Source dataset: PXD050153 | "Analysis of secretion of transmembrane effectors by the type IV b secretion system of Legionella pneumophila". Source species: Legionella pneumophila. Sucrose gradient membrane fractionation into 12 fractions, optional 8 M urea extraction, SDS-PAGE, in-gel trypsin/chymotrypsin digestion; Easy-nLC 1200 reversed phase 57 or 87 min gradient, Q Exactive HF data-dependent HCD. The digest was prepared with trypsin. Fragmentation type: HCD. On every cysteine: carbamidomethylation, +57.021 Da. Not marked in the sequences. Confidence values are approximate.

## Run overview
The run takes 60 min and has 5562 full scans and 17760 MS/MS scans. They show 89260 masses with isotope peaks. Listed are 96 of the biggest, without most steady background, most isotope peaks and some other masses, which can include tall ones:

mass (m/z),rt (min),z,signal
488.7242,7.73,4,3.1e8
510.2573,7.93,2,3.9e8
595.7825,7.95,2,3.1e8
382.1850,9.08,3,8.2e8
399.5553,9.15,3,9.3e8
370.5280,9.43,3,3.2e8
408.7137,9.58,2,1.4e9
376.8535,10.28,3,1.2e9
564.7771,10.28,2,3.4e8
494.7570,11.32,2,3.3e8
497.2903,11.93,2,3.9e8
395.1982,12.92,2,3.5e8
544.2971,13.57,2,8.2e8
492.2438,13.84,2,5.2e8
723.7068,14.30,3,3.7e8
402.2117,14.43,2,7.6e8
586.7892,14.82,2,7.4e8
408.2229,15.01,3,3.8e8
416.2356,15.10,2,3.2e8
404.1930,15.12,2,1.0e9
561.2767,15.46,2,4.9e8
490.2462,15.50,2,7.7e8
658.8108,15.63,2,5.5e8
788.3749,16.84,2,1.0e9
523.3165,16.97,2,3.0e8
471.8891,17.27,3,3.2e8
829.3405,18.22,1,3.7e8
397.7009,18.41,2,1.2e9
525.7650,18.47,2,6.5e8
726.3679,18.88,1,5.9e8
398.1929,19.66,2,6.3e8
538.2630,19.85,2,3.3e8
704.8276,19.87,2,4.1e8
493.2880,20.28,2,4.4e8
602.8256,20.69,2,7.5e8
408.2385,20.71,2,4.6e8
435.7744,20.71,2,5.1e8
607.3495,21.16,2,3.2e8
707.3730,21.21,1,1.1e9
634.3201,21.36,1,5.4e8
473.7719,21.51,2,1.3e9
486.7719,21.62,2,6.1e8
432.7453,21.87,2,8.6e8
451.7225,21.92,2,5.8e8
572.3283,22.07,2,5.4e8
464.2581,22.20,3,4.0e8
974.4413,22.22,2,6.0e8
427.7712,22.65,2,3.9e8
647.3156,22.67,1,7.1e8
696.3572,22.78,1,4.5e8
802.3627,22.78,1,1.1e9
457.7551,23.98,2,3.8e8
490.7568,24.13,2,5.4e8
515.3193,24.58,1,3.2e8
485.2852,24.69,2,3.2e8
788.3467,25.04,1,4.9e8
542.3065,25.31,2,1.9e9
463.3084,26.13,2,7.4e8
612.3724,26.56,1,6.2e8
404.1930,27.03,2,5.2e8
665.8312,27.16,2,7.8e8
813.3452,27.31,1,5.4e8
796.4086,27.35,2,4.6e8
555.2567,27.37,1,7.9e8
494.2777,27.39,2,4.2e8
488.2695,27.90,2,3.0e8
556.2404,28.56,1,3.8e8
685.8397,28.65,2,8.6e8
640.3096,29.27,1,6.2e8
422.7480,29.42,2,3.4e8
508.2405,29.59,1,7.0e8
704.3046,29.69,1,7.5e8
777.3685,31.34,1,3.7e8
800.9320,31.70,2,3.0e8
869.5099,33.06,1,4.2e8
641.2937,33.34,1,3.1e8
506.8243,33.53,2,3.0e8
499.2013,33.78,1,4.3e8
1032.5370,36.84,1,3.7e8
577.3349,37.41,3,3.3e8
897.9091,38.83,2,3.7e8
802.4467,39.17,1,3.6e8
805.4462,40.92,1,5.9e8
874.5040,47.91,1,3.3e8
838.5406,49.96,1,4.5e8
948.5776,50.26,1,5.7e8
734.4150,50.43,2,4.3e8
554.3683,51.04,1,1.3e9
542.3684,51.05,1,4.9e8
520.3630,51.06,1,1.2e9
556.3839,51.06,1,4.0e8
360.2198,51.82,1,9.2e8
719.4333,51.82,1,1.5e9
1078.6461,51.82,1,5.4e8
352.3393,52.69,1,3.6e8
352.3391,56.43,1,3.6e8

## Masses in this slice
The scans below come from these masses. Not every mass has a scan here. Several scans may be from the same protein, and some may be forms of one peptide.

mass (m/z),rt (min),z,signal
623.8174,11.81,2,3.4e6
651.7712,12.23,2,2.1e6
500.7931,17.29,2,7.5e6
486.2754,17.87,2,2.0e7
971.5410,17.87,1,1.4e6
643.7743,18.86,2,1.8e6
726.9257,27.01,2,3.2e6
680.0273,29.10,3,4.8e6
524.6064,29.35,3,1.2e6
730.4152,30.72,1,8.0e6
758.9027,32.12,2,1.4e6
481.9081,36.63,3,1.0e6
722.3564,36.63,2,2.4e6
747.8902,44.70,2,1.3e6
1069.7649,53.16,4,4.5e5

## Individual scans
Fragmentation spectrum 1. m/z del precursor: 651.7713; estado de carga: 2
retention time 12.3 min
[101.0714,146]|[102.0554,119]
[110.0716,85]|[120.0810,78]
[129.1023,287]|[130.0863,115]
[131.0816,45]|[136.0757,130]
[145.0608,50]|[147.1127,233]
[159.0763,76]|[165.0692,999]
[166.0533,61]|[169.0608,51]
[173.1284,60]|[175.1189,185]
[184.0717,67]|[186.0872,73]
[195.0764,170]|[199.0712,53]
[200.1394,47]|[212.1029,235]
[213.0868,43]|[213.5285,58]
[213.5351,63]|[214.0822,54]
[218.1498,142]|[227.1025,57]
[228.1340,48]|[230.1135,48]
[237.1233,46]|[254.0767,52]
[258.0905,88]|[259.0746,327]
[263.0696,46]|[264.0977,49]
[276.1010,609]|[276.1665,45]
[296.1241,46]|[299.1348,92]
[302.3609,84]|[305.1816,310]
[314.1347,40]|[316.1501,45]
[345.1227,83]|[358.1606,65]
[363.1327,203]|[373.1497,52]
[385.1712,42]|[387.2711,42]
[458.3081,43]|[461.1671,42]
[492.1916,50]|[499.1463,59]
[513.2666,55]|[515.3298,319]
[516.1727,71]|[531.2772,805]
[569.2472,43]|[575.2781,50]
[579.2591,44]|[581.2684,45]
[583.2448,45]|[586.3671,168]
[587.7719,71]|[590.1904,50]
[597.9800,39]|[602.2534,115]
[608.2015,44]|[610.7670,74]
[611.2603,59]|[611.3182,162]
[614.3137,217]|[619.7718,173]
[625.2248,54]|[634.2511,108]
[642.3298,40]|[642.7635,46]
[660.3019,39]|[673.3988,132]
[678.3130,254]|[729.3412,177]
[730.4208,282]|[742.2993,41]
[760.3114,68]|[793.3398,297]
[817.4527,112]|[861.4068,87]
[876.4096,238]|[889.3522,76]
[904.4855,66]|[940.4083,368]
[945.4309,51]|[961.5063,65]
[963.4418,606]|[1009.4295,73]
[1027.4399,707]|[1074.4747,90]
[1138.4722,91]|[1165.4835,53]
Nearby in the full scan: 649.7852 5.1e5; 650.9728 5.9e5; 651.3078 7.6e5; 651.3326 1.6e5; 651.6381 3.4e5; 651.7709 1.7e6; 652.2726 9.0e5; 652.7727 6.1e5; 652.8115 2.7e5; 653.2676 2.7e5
Peptide candidates:
* M[Oxidation]QSFDM[Oxidation]PESAK	secure, 99%
From: Type IV secretion protein IcmL (JBJ86_10460, A0AAN5T1P1)
Assignments: 101.0714 -> Q immonium, 102.0554 -> E immonium, 120.0810 -> F immonium, 129.1023 -> y1-H2O+, 130.0863 -> y1-NH3+, 147.1127 -> y1+, 200.1394 -> y2-H2O+, 212.1029 -> b2-CH4SO+, 218.1498 -> y2+, 258.0905 -> b2-H2O+, 259.0746 -> b2-NH3+, 276.1010 -> b2+, 296.1241 -> int(PES-H2O), 299.1348 -> b3-CH4SO+, 305.1816 -> y3+, 314.1347 -> int(PES), 345.1227 -> b3-H2O+, 363.1327 -> b3+, 385.1712 -> int(PESA), 461.1671 -> int(M[Oxidation]PES), 492.1916 -> b4-H2O+, 513.2666 -> y5-H2O+, 531.2772 -> y5+, 569.2472 -> y10-H2O++, 608.2015 -> b5-NH3+, 614.3137 -> y6-CH4SO+, 619.7718 -> parent-CH4SO++, 625.2248 -> b5+, 642.7635 -> parent-H2O++, 660.3019 -> y6-H2O+, 678.3130 -> y6+, 729.3412 -> y7-CH4SO+, 793.3398 -> y7+, 876.4096 -> y8-CH4SO+, 940.4083 -> y8+, 963.4418 -> y9-CH4SO+, 1009.4295 -> y9-H2O+, 1027.4399 -> y9+, 1138.4722 -> y10-NH3+
Likely interfering peptide: KNEEDGSETGSSGSAGAVLR, 3+, precursor 650.97. Ions: 175.1189 -> y1+, 387.2711 -> y3+, 458.3081 -> y4+, 515.3298 -> y5+, 586.3671 -> y6+, 673.3988 -> y7+, 730.4208 -> y8+, 760.3114 -> b7+, 817.4527 -> y9+, 889.3522 -> b8+, 904.4855 -> y10+, 961.5063 -> y11+

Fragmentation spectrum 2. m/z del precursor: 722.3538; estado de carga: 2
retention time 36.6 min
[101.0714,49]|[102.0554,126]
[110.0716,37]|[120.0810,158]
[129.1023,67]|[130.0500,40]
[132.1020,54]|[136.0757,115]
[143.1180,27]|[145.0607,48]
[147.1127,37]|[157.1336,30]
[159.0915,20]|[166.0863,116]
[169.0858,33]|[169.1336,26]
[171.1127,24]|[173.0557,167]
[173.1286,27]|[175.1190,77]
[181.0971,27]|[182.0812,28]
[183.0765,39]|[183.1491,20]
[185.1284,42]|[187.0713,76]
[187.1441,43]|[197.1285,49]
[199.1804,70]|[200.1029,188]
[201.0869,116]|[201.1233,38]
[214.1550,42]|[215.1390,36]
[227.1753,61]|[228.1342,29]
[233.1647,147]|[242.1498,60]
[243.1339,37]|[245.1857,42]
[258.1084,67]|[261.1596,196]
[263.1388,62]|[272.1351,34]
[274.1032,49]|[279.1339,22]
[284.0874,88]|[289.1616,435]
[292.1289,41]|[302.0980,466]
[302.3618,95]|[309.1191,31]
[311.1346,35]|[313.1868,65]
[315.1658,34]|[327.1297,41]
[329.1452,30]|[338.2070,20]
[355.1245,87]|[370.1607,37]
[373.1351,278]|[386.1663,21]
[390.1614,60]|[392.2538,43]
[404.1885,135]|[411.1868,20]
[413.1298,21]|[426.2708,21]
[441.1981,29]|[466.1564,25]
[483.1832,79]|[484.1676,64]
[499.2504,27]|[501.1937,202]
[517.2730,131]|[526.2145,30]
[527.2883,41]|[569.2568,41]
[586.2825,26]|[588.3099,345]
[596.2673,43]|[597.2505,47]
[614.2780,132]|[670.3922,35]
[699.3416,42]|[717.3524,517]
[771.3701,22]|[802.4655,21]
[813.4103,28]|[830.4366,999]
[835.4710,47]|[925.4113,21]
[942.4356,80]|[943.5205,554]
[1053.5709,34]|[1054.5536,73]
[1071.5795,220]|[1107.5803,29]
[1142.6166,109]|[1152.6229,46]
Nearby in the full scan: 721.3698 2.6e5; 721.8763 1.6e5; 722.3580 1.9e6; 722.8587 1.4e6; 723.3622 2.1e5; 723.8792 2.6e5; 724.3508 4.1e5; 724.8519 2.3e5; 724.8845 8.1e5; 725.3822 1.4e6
Peptide candidates:
* DGEAQIIEALDNR	probable, 90%
From: Type IV secretion protein IcmL (JBJ86_10460, A0AAN5T1P1)
Assignments: 101.0714 -> Q immonium, 102.0554 -> E immonium, 145.0607 -> a2+, 157.1336 -> int(AL-CO), 173.0557 -> b2+, 175.1190 -> y1+, 183.0765 -> int(EA-H2O), 185.1284 -> int(AL), 187.0713 -> int(GE), 199.1804 -> int(II-CO), 200.1029 -> int(AQ), 201.0869 -> int(EA), 214.1550 -> int(QI-CO), 215.1390 -> int(IE-CO), 227.1753 -> int(II), 242.1498 -> int(QI), 243.1339 -> int(IE), 258.1084 -> int(GEA), 272.1351 -> y2-NH3+, 274.1032 -> a3+, 284.0874 -> b3-H2O+, 289.1616 -> y2+, 302.0980 -> b3+, 311.1346 -> int(EAQ-H2O), 313.1868 -> int(AQI), 329.1452 -> int(EAQ), 355.1245 -> b4-H2O+, 373.1351 -> b4+, 386.1663 -> int(GEAQ), 404.1885 -> y3+, 426.2708 -> int(AQII), 483.1832 -> b5-H2O+, 484.1676 -> b5-NH3+, 501.1937 -> b5+, 517.2730 -> y4+, 527.2883 -> y9-H2O++, 586.2825 -> a6+, 588.3099 -> y5+, 596.2673 -> b6-H2O+, 597.2505 -> b6-NH3+, 614.2780 -> b6+, 699.3416 -> y6-H2O+, 717.3524 -> y6+, 813.4103 -> y7-NH3+, 830.4366 -> y7+, 943.5205 -> y8+, 1053.5709 -> y9-H2O+, 1054.5536 -> y9-NH3+, 1071.5795 -> y9+, 1142.6166 -> y10+

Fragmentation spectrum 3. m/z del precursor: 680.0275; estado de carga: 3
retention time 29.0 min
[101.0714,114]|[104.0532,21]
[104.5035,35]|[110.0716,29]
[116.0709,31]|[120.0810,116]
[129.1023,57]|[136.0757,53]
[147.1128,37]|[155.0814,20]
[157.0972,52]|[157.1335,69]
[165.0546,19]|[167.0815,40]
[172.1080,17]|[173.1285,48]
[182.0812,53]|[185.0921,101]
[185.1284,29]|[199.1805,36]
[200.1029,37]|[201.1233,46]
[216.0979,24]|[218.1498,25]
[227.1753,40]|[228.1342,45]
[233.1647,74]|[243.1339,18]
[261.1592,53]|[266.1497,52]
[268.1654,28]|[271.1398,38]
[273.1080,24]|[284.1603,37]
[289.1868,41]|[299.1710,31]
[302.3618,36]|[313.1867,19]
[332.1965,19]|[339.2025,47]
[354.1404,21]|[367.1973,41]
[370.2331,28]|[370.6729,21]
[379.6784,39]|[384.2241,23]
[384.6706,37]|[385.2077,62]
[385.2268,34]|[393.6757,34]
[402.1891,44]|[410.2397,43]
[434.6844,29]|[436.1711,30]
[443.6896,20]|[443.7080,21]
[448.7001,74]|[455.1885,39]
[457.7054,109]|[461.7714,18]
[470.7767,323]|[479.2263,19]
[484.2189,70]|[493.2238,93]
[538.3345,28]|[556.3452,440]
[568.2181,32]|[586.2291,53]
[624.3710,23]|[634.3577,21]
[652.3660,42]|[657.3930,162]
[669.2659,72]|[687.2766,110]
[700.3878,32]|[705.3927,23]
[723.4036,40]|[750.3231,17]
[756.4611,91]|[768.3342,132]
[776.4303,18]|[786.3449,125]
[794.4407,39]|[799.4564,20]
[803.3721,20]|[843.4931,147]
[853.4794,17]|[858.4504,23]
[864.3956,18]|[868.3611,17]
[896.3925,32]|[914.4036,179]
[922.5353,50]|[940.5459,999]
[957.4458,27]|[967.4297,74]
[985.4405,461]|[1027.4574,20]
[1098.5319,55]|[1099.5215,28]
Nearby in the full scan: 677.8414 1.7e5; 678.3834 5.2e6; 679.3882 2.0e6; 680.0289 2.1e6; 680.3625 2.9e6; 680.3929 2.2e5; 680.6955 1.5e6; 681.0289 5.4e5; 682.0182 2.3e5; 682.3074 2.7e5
Peptide candidates:
* TDHTMTVQAIPSVTPGIAAK	secure, 99%
From: Cytochrome c oxidase assembly protein CtaG (C3928_15330, A0A2S6ELT0)
Assignments: 101.0714 -> Q immonium, 104.0532 -> M immonium, 110.0716 -> H immonium, 129.1023 -> y1-H2O+, 147.1128 -> y1+, 155.0814 -> int(PG), 157.0972 -> int(PS-CO), 157.1335 -> int(AI-CO), 167.0815 -> int(PS-H2O), 172.1080 -> int(QA-CO), 185.0921 -> int(PS), 185.1284 -> int(AI), 200.1029 -> int(QA), 201.1233 -> y2-NH3+, 218.1498 -> y2+, 228.1342 -> int(VQ), 266.1497 -> int(PSV-H2O), 268.1654 -> int(PGI), 284.1603 -> int(PSV), 289.1868 -> y3+, 299.1710 -> int(VQA), 313.1867 -> int(QAI), 339.2025 -> int(PGIA), 354.1404 -> b3+, 384.6706 -> b7-H2O++, 385.2077 -> int(PSVT), 393.6757 -> b7++, 410.2397 -> int(QAIP), 448.7001 -> b8-H2O++, 455.1885 -> b4+, 457.7054 -> b8++, 461.7714 -> y10-H2O++, 470.7767 -> y10++, 484.2189 -> b9-H2O++, 493.2238 -> b9++, 556.3452 -> y6+, 568.2181 -> b5-H2O+, 586.2291 -> b5+, 657.3930 -> y7+, 669.2659 -> b6-H2O+, 687.2766 -> b6+, 756.4611 -> y8+, 768.3342 -> b7-H2O+, 786.3449 -> b7+, 843.4931 -> y9+, 896.3925 -> b8-H2O+, 914.4036 -> b8+, 922.5353 -> y10-H2O+, 940.5459 -> y10+, 957.4458 -> a9+, 967.4297 -> b9-H2O+, 985.4405 -> b9+, 1098.5319 -> b10+

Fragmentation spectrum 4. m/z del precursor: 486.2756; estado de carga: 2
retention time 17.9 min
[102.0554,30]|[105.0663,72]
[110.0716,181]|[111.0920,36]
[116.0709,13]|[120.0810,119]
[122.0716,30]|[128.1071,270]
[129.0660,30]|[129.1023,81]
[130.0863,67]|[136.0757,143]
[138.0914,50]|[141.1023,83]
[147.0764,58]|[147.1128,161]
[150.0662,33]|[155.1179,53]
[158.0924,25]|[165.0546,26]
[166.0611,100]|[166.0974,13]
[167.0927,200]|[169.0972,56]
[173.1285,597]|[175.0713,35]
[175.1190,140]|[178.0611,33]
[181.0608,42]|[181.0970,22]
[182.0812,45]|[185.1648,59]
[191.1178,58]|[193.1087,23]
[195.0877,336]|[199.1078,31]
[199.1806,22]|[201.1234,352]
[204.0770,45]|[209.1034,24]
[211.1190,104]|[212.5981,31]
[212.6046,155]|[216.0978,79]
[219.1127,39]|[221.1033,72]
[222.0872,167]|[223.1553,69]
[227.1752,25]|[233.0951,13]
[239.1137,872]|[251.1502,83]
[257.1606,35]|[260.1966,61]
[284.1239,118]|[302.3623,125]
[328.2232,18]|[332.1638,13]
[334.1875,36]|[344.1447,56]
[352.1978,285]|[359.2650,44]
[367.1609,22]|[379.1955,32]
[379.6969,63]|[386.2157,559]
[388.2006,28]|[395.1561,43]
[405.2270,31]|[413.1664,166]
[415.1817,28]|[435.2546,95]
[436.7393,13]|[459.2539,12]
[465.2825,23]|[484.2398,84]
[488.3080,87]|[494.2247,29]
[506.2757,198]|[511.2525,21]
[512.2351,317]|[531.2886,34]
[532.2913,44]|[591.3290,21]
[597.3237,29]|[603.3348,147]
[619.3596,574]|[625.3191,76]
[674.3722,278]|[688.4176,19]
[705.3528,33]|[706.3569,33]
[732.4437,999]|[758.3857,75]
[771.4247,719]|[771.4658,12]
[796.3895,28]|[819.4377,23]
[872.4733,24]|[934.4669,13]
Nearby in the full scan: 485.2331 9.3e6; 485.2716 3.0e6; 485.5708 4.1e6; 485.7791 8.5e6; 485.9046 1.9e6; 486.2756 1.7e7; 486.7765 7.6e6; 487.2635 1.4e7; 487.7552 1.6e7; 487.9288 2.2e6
Peptide candidates:
* VTPADEVIK	secure, 99%
From: Type IV secretion protein IcmL (JBJ86_10460, A0AAN5T1P1)
Assignments: 102.0554 -> E immonium, 129.1023 -> y1-H2O+, 130.0863 -> y1-NH3+, 147.1128 -> y1+, 173.1285 -> a2+, 201.1234 -> b2+, 260.1966 -> y2+, 284.1239 -> int(PAD), 344.1447 -> int(DEV), 359.2650 -> y3+, 386.2157 -> y7++, 413.1664 -> int(PADE), 415.1817 -> int(ADEV), 436.7393 -> y8++, 484.2398 -> b5+, 488.3080 -> y4+, 512.2351 -> int(PADEV), 603.3348 -> y5+, 625.3191 -> int(PADEVI), 674.3722 -> y6+, 771.4247 -> y7+, 872.4733 -> y8+

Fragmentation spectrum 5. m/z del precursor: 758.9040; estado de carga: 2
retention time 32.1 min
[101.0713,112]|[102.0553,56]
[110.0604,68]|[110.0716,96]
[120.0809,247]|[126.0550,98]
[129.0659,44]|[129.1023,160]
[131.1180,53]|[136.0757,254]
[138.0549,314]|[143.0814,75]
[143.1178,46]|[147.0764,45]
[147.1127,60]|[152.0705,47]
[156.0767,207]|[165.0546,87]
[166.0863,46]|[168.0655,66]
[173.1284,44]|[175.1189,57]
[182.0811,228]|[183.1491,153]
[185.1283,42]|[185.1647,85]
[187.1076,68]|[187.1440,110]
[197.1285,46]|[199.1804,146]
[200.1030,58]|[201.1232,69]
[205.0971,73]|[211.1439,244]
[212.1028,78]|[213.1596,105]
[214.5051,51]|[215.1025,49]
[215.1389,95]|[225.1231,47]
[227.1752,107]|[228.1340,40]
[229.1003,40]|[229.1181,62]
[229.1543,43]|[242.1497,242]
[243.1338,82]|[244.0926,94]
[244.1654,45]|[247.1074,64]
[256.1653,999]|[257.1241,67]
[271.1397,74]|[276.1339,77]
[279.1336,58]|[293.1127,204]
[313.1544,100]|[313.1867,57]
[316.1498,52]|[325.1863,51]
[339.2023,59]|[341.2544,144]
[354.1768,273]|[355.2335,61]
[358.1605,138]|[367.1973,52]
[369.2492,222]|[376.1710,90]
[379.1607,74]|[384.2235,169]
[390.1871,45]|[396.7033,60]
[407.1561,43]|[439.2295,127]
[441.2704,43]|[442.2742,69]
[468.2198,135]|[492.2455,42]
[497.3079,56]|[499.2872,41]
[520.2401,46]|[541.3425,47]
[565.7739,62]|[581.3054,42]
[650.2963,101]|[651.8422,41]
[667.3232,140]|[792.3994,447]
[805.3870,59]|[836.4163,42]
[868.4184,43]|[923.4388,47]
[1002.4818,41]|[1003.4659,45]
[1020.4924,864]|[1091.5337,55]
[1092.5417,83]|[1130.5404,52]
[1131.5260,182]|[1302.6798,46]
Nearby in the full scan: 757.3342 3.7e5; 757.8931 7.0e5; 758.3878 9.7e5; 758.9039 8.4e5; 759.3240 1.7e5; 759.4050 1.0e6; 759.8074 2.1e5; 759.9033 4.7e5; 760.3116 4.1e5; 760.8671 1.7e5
Peptide candidates:
* AAIIQPMPNLNPTH	secure, 99%
From: Type IV secretion protein IcmL (JBJ86_10460, A0AAN5T1P1)
Assignments: 101.0713 -> Q immonium, 110.0716 -> H immonium, 143.0814 -> b2+, 156.0767 -> y1+, 256.1653 -> b3+, 257.1241 -> y2+, 325.1863 -> int(PNL), 339.2023 -> int(IQP), 341.2544 -> a4+, 354.1768 -> y3+, 355.2335 -> int(IIQ), 369.2492 -> b4+, 396.7033 -> y7++, 439.2295 -> int(PNLN), 468.2198 -> y4+, 497.3079 -> b5+, 565.7739 -> y10-H2O++, 581.3054 -> y5+, 667.3232 -> int(PMPNLN), 792.3994 -> y7+, 923.4388 -> y8+, 1002.4818 -> y9-H2O+, 1003.4659 -> y9-NH3+, 1020.4924 -> y9+, 1130.5404 -> y10-H2O+, 1131.5260 -> y10-NH3+

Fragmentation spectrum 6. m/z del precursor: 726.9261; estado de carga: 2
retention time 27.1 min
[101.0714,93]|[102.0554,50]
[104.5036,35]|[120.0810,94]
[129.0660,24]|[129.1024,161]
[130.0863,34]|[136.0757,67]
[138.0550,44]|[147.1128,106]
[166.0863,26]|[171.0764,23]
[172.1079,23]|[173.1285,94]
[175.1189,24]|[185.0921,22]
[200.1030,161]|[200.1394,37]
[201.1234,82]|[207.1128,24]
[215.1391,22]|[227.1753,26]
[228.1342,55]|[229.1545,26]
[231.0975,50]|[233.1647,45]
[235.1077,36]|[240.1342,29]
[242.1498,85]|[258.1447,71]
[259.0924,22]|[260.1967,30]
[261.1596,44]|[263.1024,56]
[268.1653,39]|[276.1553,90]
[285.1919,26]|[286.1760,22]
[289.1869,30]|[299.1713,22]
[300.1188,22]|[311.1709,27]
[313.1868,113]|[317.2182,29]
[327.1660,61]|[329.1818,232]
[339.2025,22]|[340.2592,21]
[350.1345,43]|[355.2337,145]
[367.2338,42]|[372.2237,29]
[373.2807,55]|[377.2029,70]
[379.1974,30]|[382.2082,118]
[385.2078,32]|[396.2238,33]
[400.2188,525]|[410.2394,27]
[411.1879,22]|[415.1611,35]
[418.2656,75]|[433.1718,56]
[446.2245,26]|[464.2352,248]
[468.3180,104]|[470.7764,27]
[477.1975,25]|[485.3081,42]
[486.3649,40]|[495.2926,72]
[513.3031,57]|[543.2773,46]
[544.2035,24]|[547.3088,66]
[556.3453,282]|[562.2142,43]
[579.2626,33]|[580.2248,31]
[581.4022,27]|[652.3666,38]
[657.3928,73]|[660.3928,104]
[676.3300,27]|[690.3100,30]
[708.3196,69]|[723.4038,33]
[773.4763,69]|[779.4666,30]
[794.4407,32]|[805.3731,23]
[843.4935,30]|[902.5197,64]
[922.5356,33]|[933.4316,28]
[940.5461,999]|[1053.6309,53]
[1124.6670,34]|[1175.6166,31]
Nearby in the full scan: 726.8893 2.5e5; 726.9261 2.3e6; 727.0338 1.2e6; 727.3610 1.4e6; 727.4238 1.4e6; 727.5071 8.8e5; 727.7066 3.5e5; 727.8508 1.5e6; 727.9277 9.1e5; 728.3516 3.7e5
Compared with scan 3, the neutral mass is about 585.22 Da lighter. Recurring here: that scan's y1+, y3+, y6+, y7+, y9+, y10+ and y10++. Shifted by that mass: that scan's b7+ to 201.1234 (b2+ here), b8+ to 329.1818 (b3+ here), b9+ to 400.2188 (b4+ here), b10+ to 513.3031 (b5+ here).
Peptide candidates:
* TVQAIPSVTPGIAAK	secure, 99%
From: Cytochrome c oxidase assembly protein CtaG (C3928_15330, A0A2S6ELT0)
Assignments: 101.0714 -> Q immonium, 129.1024 -> y1-H2O+, 130.0863 -> y1-NH3+, 147.1128 -> y1+, 172.1079 -> int(QA-CO), 173.1285 -> a2+, 185.0921 -> int(PS), 200.1030 -> int(QA), 200.1394 -> y2-H2O+, 201.1234 -> b2+, 228.1342 -> int(VQ), 242.1498 -> int(GIA), 268.1653 -> int(PGI), 289.1869 -> y3+, 299.1713 -> int(VQA), 311.1709 -> b3-H2O+, 313.1868 -> int(QAI), 329.1818 -> b3+, 339.2025 -> int(PGIA), 372.2237 -> a4+, 382.2082 -> b4-H2O+, 385.2078 -> int(PSVT), 400.2188 -> b4+, 410.2394 -> int(QAIP), 470.7764 -> y10++, 485.3081 -> a5+, 495.2926 -> b5-H2O+, 513.3031 -> b5+, 556.3453 -> y6+, 657.3928 -> y7+, 843.4935 -> y9+, 922.5356 -> y10-H2O+, 940.5461 -> y10+, 1053.6309 -> y11+, 1124.6670 -> y12+

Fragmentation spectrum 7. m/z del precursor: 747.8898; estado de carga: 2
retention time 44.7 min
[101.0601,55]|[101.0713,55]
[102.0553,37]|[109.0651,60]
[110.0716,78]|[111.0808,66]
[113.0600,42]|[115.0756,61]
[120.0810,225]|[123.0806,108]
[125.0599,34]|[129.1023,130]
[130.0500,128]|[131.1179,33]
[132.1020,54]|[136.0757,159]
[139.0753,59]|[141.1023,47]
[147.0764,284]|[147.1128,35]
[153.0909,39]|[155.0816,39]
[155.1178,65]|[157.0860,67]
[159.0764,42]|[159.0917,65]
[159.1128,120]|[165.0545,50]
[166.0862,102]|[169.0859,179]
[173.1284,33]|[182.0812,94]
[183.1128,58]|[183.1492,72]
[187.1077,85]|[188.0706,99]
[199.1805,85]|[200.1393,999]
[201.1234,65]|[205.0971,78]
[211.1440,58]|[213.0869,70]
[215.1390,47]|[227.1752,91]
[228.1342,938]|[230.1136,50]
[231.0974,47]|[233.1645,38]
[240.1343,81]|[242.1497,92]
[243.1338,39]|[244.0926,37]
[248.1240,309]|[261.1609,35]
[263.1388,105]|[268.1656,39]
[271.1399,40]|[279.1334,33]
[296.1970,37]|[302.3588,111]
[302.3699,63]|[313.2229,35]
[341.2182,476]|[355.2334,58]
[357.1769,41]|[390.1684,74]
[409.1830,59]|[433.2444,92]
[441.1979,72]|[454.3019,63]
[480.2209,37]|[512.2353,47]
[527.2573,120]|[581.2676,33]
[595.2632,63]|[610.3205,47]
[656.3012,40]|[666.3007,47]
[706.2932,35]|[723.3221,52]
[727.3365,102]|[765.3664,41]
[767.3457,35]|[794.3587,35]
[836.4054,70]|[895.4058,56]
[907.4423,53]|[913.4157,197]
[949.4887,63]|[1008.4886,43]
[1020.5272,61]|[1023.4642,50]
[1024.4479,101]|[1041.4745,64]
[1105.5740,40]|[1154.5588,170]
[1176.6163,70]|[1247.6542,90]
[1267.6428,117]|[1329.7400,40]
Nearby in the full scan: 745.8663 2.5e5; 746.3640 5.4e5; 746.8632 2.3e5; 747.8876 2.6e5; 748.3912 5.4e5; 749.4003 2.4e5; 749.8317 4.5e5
Peptide candidates:
* NIILQWAEHAATQ	secure, 99%
From: Type IV secretion protein IcmL (JBJ86_10460, A0AAN5T1P1)
Assignments: 101.0713 -> Q immonium, 102.0553 -> E immonium, 110.0716 -> H immonium, 130.0500 -> y1-NH3+, 147.0764 -> y1+, 159.0917 -> W immonium, 199.1805 -> int(II-CO), 200.1393 -> a2+, 227.1752 -> int(II), 228.1342 -> b2+, 230.1136 -> y2-H2O+, 231.0974 -> y2-NH3+, 242.1497 -> int(LQ), 248.1240 -> y2+, 313.2229 -> a3+, 341.2182 -> b3+, 355.2334 -> int(ILQ), 409.1830 -> int(AEHA), 454.3019 -> b4+, 512.2353 -> y9-H2O++, 527.2573 -> y5+, 656.3012 -> y6+, 727.3365 -> y7+, 895.4058 -> y8-H2O+, 913.4157 -> y8+, 1023.4642 -> y9-H2O+, 1024.4479 -> y9-NH3+, 1041.4745 -> y9+, 1105.5740 -> b9+, 1154.5588 -> y10+, 1176.6163 -> b10+, 1247.6542 -> b11+, 1267.6428 -> y11+

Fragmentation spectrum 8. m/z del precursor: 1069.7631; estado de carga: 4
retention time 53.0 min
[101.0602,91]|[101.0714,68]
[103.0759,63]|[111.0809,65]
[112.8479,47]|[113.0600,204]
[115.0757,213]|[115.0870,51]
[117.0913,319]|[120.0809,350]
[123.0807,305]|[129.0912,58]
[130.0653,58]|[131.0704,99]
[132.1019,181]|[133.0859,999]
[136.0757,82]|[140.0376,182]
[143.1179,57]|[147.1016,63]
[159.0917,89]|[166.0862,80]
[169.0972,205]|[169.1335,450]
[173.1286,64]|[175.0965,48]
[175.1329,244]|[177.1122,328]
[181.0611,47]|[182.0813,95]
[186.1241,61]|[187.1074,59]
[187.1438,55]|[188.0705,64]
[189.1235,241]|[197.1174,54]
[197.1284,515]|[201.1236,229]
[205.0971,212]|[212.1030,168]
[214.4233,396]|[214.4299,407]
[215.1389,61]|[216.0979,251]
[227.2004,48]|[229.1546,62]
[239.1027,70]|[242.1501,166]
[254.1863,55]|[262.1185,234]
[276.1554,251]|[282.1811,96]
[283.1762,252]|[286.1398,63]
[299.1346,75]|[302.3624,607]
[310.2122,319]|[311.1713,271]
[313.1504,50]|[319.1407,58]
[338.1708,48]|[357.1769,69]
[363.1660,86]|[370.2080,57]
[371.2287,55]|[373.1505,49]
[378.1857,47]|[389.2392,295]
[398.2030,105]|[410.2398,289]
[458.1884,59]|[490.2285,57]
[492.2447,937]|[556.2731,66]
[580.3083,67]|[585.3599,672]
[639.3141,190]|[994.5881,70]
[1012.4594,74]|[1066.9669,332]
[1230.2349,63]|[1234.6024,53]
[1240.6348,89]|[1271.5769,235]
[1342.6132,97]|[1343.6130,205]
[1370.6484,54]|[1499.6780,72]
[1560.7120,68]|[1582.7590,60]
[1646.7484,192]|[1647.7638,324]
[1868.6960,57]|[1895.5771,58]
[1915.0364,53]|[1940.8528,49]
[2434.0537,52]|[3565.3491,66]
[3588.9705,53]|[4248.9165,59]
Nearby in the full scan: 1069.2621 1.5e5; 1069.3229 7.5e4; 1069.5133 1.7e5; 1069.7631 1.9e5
Peptide candidates: unknown

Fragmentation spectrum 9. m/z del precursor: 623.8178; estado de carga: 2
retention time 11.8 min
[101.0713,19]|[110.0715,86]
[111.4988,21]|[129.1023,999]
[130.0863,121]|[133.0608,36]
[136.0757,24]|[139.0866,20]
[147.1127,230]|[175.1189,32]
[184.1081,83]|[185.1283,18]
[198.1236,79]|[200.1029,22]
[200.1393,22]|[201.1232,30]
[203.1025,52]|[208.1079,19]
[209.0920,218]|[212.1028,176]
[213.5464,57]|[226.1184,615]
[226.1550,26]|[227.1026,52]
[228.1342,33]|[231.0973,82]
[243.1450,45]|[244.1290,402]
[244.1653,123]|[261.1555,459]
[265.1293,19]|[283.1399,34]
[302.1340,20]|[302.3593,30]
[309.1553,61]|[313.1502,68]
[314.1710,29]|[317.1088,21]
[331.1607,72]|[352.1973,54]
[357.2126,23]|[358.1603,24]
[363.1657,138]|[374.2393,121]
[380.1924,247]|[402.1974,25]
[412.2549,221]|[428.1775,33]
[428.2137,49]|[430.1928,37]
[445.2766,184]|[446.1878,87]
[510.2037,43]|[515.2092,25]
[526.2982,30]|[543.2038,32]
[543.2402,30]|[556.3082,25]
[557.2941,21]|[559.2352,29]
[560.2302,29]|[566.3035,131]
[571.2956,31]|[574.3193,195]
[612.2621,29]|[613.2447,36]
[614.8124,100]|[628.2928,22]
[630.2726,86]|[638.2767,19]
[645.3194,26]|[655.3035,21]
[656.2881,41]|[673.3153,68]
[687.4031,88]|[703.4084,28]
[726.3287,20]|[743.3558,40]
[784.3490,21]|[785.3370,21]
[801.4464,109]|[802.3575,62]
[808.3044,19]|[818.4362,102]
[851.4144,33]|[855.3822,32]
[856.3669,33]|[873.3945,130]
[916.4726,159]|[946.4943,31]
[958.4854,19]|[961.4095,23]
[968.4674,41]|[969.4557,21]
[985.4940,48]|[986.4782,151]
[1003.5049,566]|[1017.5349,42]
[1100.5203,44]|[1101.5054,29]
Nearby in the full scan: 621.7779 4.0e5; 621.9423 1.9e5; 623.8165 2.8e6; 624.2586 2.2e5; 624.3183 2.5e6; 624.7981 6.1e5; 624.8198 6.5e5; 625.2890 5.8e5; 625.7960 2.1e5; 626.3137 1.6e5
Peptide candidates:
* DKSDNIEAINK	secure, 99%
From: Type IV secretion protein IcmL (JBJ86_10460, A0AAN5T1P1)
Assignments: 129.1023 -> y1-H2O+, 130.0863 -> y1-NH3+, 147.1127 -> y1+, 185.1283 -> int(AI), 200.1393 -> int(NI-CO), 226.1184 -> b2-H2O+, 227.1026 -> b2-NH3+, 228.1342 -> int(NI), 243.1450 -> y2-H2O+, 244.1290 -> b2+, 261.1555 -> y2+, 313.1502 -> b3-H2O+, 314.1710 -> int(IEA), 317.1088 -> int(SDN), 331.1607 -> b3+, 357.2126 -> y3-NH3+, 374.2393 -> y3+, 428.1775 -> b4-H2O+, 428.2137 -> int(NIEA), 430.1928 -> int(SDNI), 445.2766 -> y4+, 446.1878 -> b4+, 543.2038 -> b5-NH3+, 556.3082 -> y5-H2O+, 557.2941 -> y5-NH3+, 560.2302 -> b5+, 566.3035 -> y10++, 574.3193 -> y5+, 614.8124 -> parent-H2O++, 645.3194 -> a6+, 655.3035 -> b6-H2O+, 656.2881 -> b6-NH3+, 673.3153 -> b6+, 687.4031 -> y6+, 784.3490 -> b7-H2O+, 785.3370 -> b7-NH3+, 801.4464 -> y7+, 802.3575 -> b7+, 855.3822 -> b8-H2O+, 856.3669 -> b8-NH3+, 873.3945 -> b8+, 916.4726 -> y8+, 958.4854 -> a9+, 968.4674 -> b9-H2O+, 969.4557 -> b9-NH3+, 985.4940 -> y9-H2O+, 986.4782 -> b9+, 1003.5049 -> y9+, 1100.5203 -> b10+

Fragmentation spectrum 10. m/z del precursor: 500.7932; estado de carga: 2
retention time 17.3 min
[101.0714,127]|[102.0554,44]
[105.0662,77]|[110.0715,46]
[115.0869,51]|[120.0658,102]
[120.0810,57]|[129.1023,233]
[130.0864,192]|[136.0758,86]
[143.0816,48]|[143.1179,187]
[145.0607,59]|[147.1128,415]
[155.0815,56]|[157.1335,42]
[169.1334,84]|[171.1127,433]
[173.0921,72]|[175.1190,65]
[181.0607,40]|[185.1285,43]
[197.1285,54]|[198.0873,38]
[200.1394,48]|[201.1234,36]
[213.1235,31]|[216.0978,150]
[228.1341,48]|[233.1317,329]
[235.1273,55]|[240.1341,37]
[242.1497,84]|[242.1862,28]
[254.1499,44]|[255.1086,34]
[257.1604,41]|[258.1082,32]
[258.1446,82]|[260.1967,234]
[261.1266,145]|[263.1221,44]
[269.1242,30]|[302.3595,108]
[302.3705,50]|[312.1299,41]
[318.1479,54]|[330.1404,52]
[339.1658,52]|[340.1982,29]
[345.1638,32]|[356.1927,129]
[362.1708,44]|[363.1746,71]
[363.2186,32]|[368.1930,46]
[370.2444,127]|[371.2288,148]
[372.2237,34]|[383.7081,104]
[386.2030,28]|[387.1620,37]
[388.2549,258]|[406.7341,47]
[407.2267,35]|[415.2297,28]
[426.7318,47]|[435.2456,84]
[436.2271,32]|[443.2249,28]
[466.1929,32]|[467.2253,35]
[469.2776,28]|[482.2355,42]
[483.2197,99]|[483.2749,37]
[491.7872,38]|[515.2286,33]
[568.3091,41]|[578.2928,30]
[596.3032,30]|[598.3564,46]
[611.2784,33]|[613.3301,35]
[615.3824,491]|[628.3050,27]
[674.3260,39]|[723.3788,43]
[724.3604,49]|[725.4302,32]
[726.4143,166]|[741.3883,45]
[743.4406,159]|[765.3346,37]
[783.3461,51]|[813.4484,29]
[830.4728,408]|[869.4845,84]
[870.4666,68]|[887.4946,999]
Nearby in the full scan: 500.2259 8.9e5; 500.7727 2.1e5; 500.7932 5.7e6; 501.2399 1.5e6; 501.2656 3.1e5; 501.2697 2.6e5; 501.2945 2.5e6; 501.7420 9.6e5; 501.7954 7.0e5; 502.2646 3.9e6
Peptide candidates:
* LGSQNIQLK	secure, 99%
From: Type IV secretion protein IcmL (JBJ86_10460, A0AAN5T1P1)
Assignments: 101.0714 -> Q immonium, 129.1023 -> y1-H2O+, 130.0864 -> y1-NH3+, 143.1179 -> a2+, 145.0607 -> int(GS), 147.1128 -> y1+, 171.1127 -> b2+, 198.0873 -> int(SQ-H2O), 200.1394 -> int(NI-CO), 216.0978 -> int(SQ), 228.1341 -> int(NI), 240.1341 -> b3-H2O+, 242.1497 -> int(IQ), 242.1862 -> y2-H2O+, 258.1446 -> b3+, 260.1967 -> y2+, 312.1299 -> int(SQN-H2O), 330.1404 -> int(SQN), 356.1927 -> int(QNI), 368.1930 -> b4-H2O+, 370.2444 -> y3-H2O+, 371.2288 -> y3-NH3+, 372.2237 -> y6++, 386.2030 -> b4+, 387.1620 -> int(GSQN), 388.2549 -> y3+, 406.7341 -> y7-H2O++, 407.2267 -> y7-NH3++, 435.2456 -> y8-H2O++, 443.2249 -> int(SQNI), 469.2776 -> int(NIQL), 482.2355 -> b5-H2O+, 483.2197 -> b5-NH3+, 491.7872 -> parent-H2O++, 596.3032 -> b6-NH3+, 598.3564 -> y5-NH3+, 613.3301 -> b6+, 615.3824 -> y5+, 723.3788 -> b7-H2O+, 724.3604 -> b7-NH3+, 726.4143 -> y6-NH3+, 741.3883 -> b7+, 743.4406 -> y6+, 813.4484 -> y7-NH3+, 830.4728 -> y7+, 869.4845 -> y8-H2O+, 870.4666 -> y8-NH3+, 887.4946 -> y8+

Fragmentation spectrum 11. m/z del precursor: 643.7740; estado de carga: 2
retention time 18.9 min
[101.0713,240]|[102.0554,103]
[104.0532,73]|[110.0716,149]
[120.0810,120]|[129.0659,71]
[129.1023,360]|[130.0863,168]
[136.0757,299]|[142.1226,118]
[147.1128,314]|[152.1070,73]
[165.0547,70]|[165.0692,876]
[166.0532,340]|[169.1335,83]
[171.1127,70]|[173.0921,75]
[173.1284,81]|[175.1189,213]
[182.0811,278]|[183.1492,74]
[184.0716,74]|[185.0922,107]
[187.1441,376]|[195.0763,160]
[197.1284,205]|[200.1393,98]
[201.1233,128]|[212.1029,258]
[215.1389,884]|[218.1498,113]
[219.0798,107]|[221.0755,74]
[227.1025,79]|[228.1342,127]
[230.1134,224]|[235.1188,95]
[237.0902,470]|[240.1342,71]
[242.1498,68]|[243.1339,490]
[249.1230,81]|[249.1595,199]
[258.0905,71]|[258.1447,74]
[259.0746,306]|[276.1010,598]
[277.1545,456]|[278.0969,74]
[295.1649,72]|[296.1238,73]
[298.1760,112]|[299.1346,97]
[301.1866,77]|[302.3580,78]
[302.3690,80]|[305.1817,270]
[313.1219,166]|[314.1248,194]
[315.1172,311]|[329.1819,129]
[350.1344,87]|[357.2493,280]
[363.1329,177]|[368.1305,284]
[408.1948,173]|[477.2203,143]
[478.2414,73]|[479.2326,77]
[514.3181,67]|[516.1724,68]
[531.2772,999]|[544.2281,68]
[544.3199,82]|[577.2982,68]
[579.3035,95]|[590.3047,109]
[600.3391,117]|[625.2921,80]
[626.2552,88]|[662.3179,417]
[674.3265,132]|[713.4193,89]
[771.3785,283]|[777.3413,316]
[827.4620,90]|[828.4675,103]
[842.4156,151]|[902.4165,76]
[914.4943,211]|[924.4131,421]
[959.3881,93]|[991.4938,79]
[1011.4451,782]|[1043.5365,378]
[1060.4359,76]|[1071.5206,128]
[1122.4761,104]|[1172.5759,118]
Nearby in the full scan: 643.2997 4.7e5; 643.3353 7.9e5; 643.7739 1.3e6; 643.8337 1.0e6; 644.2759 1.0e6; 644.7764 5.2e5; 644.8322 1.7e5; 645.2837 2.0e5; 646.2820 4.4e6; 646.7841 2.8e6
Compared with scan 1, this peptide measures about 15.99 Da lighter. The peaks in common include scan 1's b2+, b3+, y1+, y2+, y3+ and y5+. Moved by the same mass: that scan's y6+ to 662.3179, y7+ to 777.3413, y8+ to 924.4131, y9+ to 1011.4451.
Peptide candidates:
* M[Oxidation]QSFDMPESAK	secure, 99%
From: Type IV secretion protein IcmL (JBJ86_10460, A0AAN5T1P1)
Assignments: 101.0713 -> Q immonium, 102.0554 -> E immonium, 104.0532 -> M immonium, 120.0810 -> F immonium, 129.1023 -> y1-H2O+, 130.0863 -> y1-NH3+, 147.1128 -> y1+, 200.1393 -> y2-H2O+, 201.1233 -> y2-NH3+, 212.1029 -> b2-CH4SO+, 218.1498 -> y2+, 258.0905 -> b2-H2O+, 259.0746 -> b2-NH3+, 276.1010 -> b2+, 299.1346 -> b3-CH4SO+, 305.1817 -> y3+, 350.1344 -> int(SFD), 363.1329 -> b3+, 531.2772 -> y5+, 662.3179 -> y6+, 777.3413 -> y7+, 924.4131 -> y8+, 1011.4451 -> y9+, 1122.4761 -> y10-NH3+
Likely interfering peptide: AGVTGSM[Oxidation]SGSFDR, 2+, precursor 644.28. Ions: 129.0659 -> b2+, 175.1189 -> y1+, 228.1342 -> b3+, 329.1819 -> b4+, 959.3881 -> y9+, 1060.4359 -> y10+

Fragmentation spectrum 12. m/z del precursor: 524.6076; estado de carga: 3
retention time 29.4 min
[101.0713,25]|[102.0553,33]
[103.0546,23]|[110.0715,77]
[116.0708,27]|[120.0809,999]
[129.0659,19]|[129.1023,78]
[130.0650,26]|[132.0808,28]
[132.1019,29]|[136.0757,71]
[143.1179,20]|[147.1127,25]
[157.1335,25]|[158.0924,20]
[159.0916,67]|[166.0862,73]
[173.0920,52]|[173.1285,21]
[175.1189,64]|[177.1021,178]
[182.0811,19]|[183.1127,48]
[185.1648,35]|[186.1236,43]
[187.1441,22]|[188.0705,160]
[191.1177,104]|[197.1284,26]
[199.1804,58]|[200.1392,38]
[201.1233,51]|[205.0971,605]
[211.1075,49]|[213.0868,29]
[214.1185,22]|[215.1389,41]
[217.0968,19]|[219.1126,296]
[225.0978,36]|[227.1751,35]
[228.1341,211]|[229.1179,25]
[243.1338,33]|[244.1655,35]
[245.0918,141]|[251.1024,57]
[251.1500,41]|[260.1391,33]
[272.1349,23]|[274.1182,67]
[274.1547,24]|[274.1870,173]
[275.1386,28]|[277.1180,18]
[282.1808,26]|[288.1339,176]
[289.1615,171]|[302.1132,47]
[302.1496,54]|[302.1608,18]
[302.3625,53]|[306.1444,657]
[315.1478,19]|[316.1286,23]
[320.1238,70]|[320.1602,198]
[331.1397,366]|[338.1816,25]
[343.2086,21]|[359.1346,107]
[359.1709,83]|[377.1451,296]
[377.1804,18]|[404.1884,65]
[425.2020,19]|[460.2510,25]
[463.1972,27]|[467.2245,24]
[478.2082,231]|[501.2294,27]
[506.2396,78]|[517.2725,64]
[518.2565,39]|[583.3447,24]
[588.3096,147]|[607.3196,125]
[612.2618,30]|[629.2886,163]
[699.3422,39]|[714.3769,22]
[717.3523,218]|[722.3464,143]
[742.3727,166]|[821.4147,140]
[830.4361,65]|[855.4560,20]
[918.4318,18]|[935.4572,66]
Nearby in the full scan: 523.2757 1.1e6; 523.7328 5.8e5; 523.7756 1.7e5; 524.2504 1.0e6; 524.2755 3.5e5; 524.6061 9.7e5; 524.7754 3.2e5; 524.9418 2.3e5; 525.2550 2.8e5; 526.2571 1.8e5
Relative to scan 2, this peptide measures about 128.11 Da heavier. The peaks in common include scan 2's y1+, y2+, y3+, y4+, y5+, y6+ and y7+. Shifted by that mass: scan 2's b5+ to 629.2886 (b6+ here), b6+ to 742.3727 (b7+ here).
Peptide candidates:
* KDGEAQIIEALDNR	secure, 99%
From: Type IV secretion protein IcmL (JBJ86_10460, A0AAN5T1P1)
Assignments: 101.0713 -> Q immonium, 102.0553 -> E immonium, 158.0924 -> y1-NH3+, 175.1189 -> y1+, 272.1349 -> y2-NH3+, 289.1615 -> y2+, 306.1444 -> b6-H2O++, 315.1478 -> b6++, 404.1884 -> y3+, 501.2294 -> b5+, 517.2725 -> y4+, 588.3096 -> y5+, 612.2618 -> b6-NH3+, 629.2886 -> b6+, 699.3422 -> b13++, 714.3769 -> a7+, 717.3523 -> y6+, 742.3727 -> b7+, 830.4361 -> y7+, 855.4560 -> b8+

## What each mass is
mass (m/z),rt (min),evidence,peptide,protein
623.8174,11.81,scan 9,DKSDNIEAINK,Type IV secretion protein IcmL (A0AAN5T1P1)
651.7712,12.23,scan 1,M[Oxidation]QSFDM[Oxidation]PESAK,Type IV secretion protein IcmL (A0AAN5T1P1)
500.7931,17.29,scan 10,LGSQNIQLK,Type IV secretion protein IcmL (A0AAN5T1P1)
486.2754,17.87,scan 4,VTPADEVIK,Type IV secretion protein IcmL (A0AAN5T1P1)
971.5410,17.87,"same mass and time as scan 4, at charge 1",VTPADEVIK,Type IV secretion protein IcmL (A0AAN5T1P1)
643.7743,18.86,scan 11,M[Oxidation]QSFDMPESAK,Type IV secretion protein IcmL (A0AAN5T1P1)
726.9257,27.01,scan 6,TVQAIPSVTPGIAAK,Cytochrome c oxidase assembly protein CtaG (A0A2S6ELT0)
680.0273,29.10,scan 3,TDHTMTVQAIPSVTPGIAAK,Cytochrome c oxidase assembly protein CtaG (A0A2S6ELT0)
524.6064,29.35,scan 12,KDGEAQIIEALDNR,Type IV secretion protein IcmL (A0AAN5T1P1)
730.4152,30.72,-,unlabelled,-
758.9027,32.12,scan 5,AAIIQPMPNLNPTH,Type IV secretion protein IcmL (A0AAN5T1P1)
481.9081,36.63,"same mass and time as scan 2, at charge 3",DGEAQIIEALDNR,Type IV secretion protein IcmL (A0AAN5T1P1)
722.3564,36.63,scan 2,DGEAQIIEALDNR,Type IV secretion protein IcmL (A0AAN5T1P1)
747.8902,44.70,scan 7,NIILQWAEHAATQ,Type IV secretion protein IcmL (A0AAN5T1P1)
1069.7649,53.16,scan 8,unlabelled,-

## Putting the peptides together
- Scans 1, 2, 4, 5, 7, 9, 10, 11 and 12: 8 peptides of Type IV secretion protein IcmL (JBJ86_10460, A0AAN5T1P1). These scans cover residues 126-139, 193-201, 251-264, 269-279, 354-364, 455-463 and 490-502 of its 620 residues.
- Scans 3 and 6: 2 peptides of Cytochrome c oxidase assembly protein CtaG (C3928_15330, A0A2S6ELT0). These scans cover residues 107-126 of its 181 residues.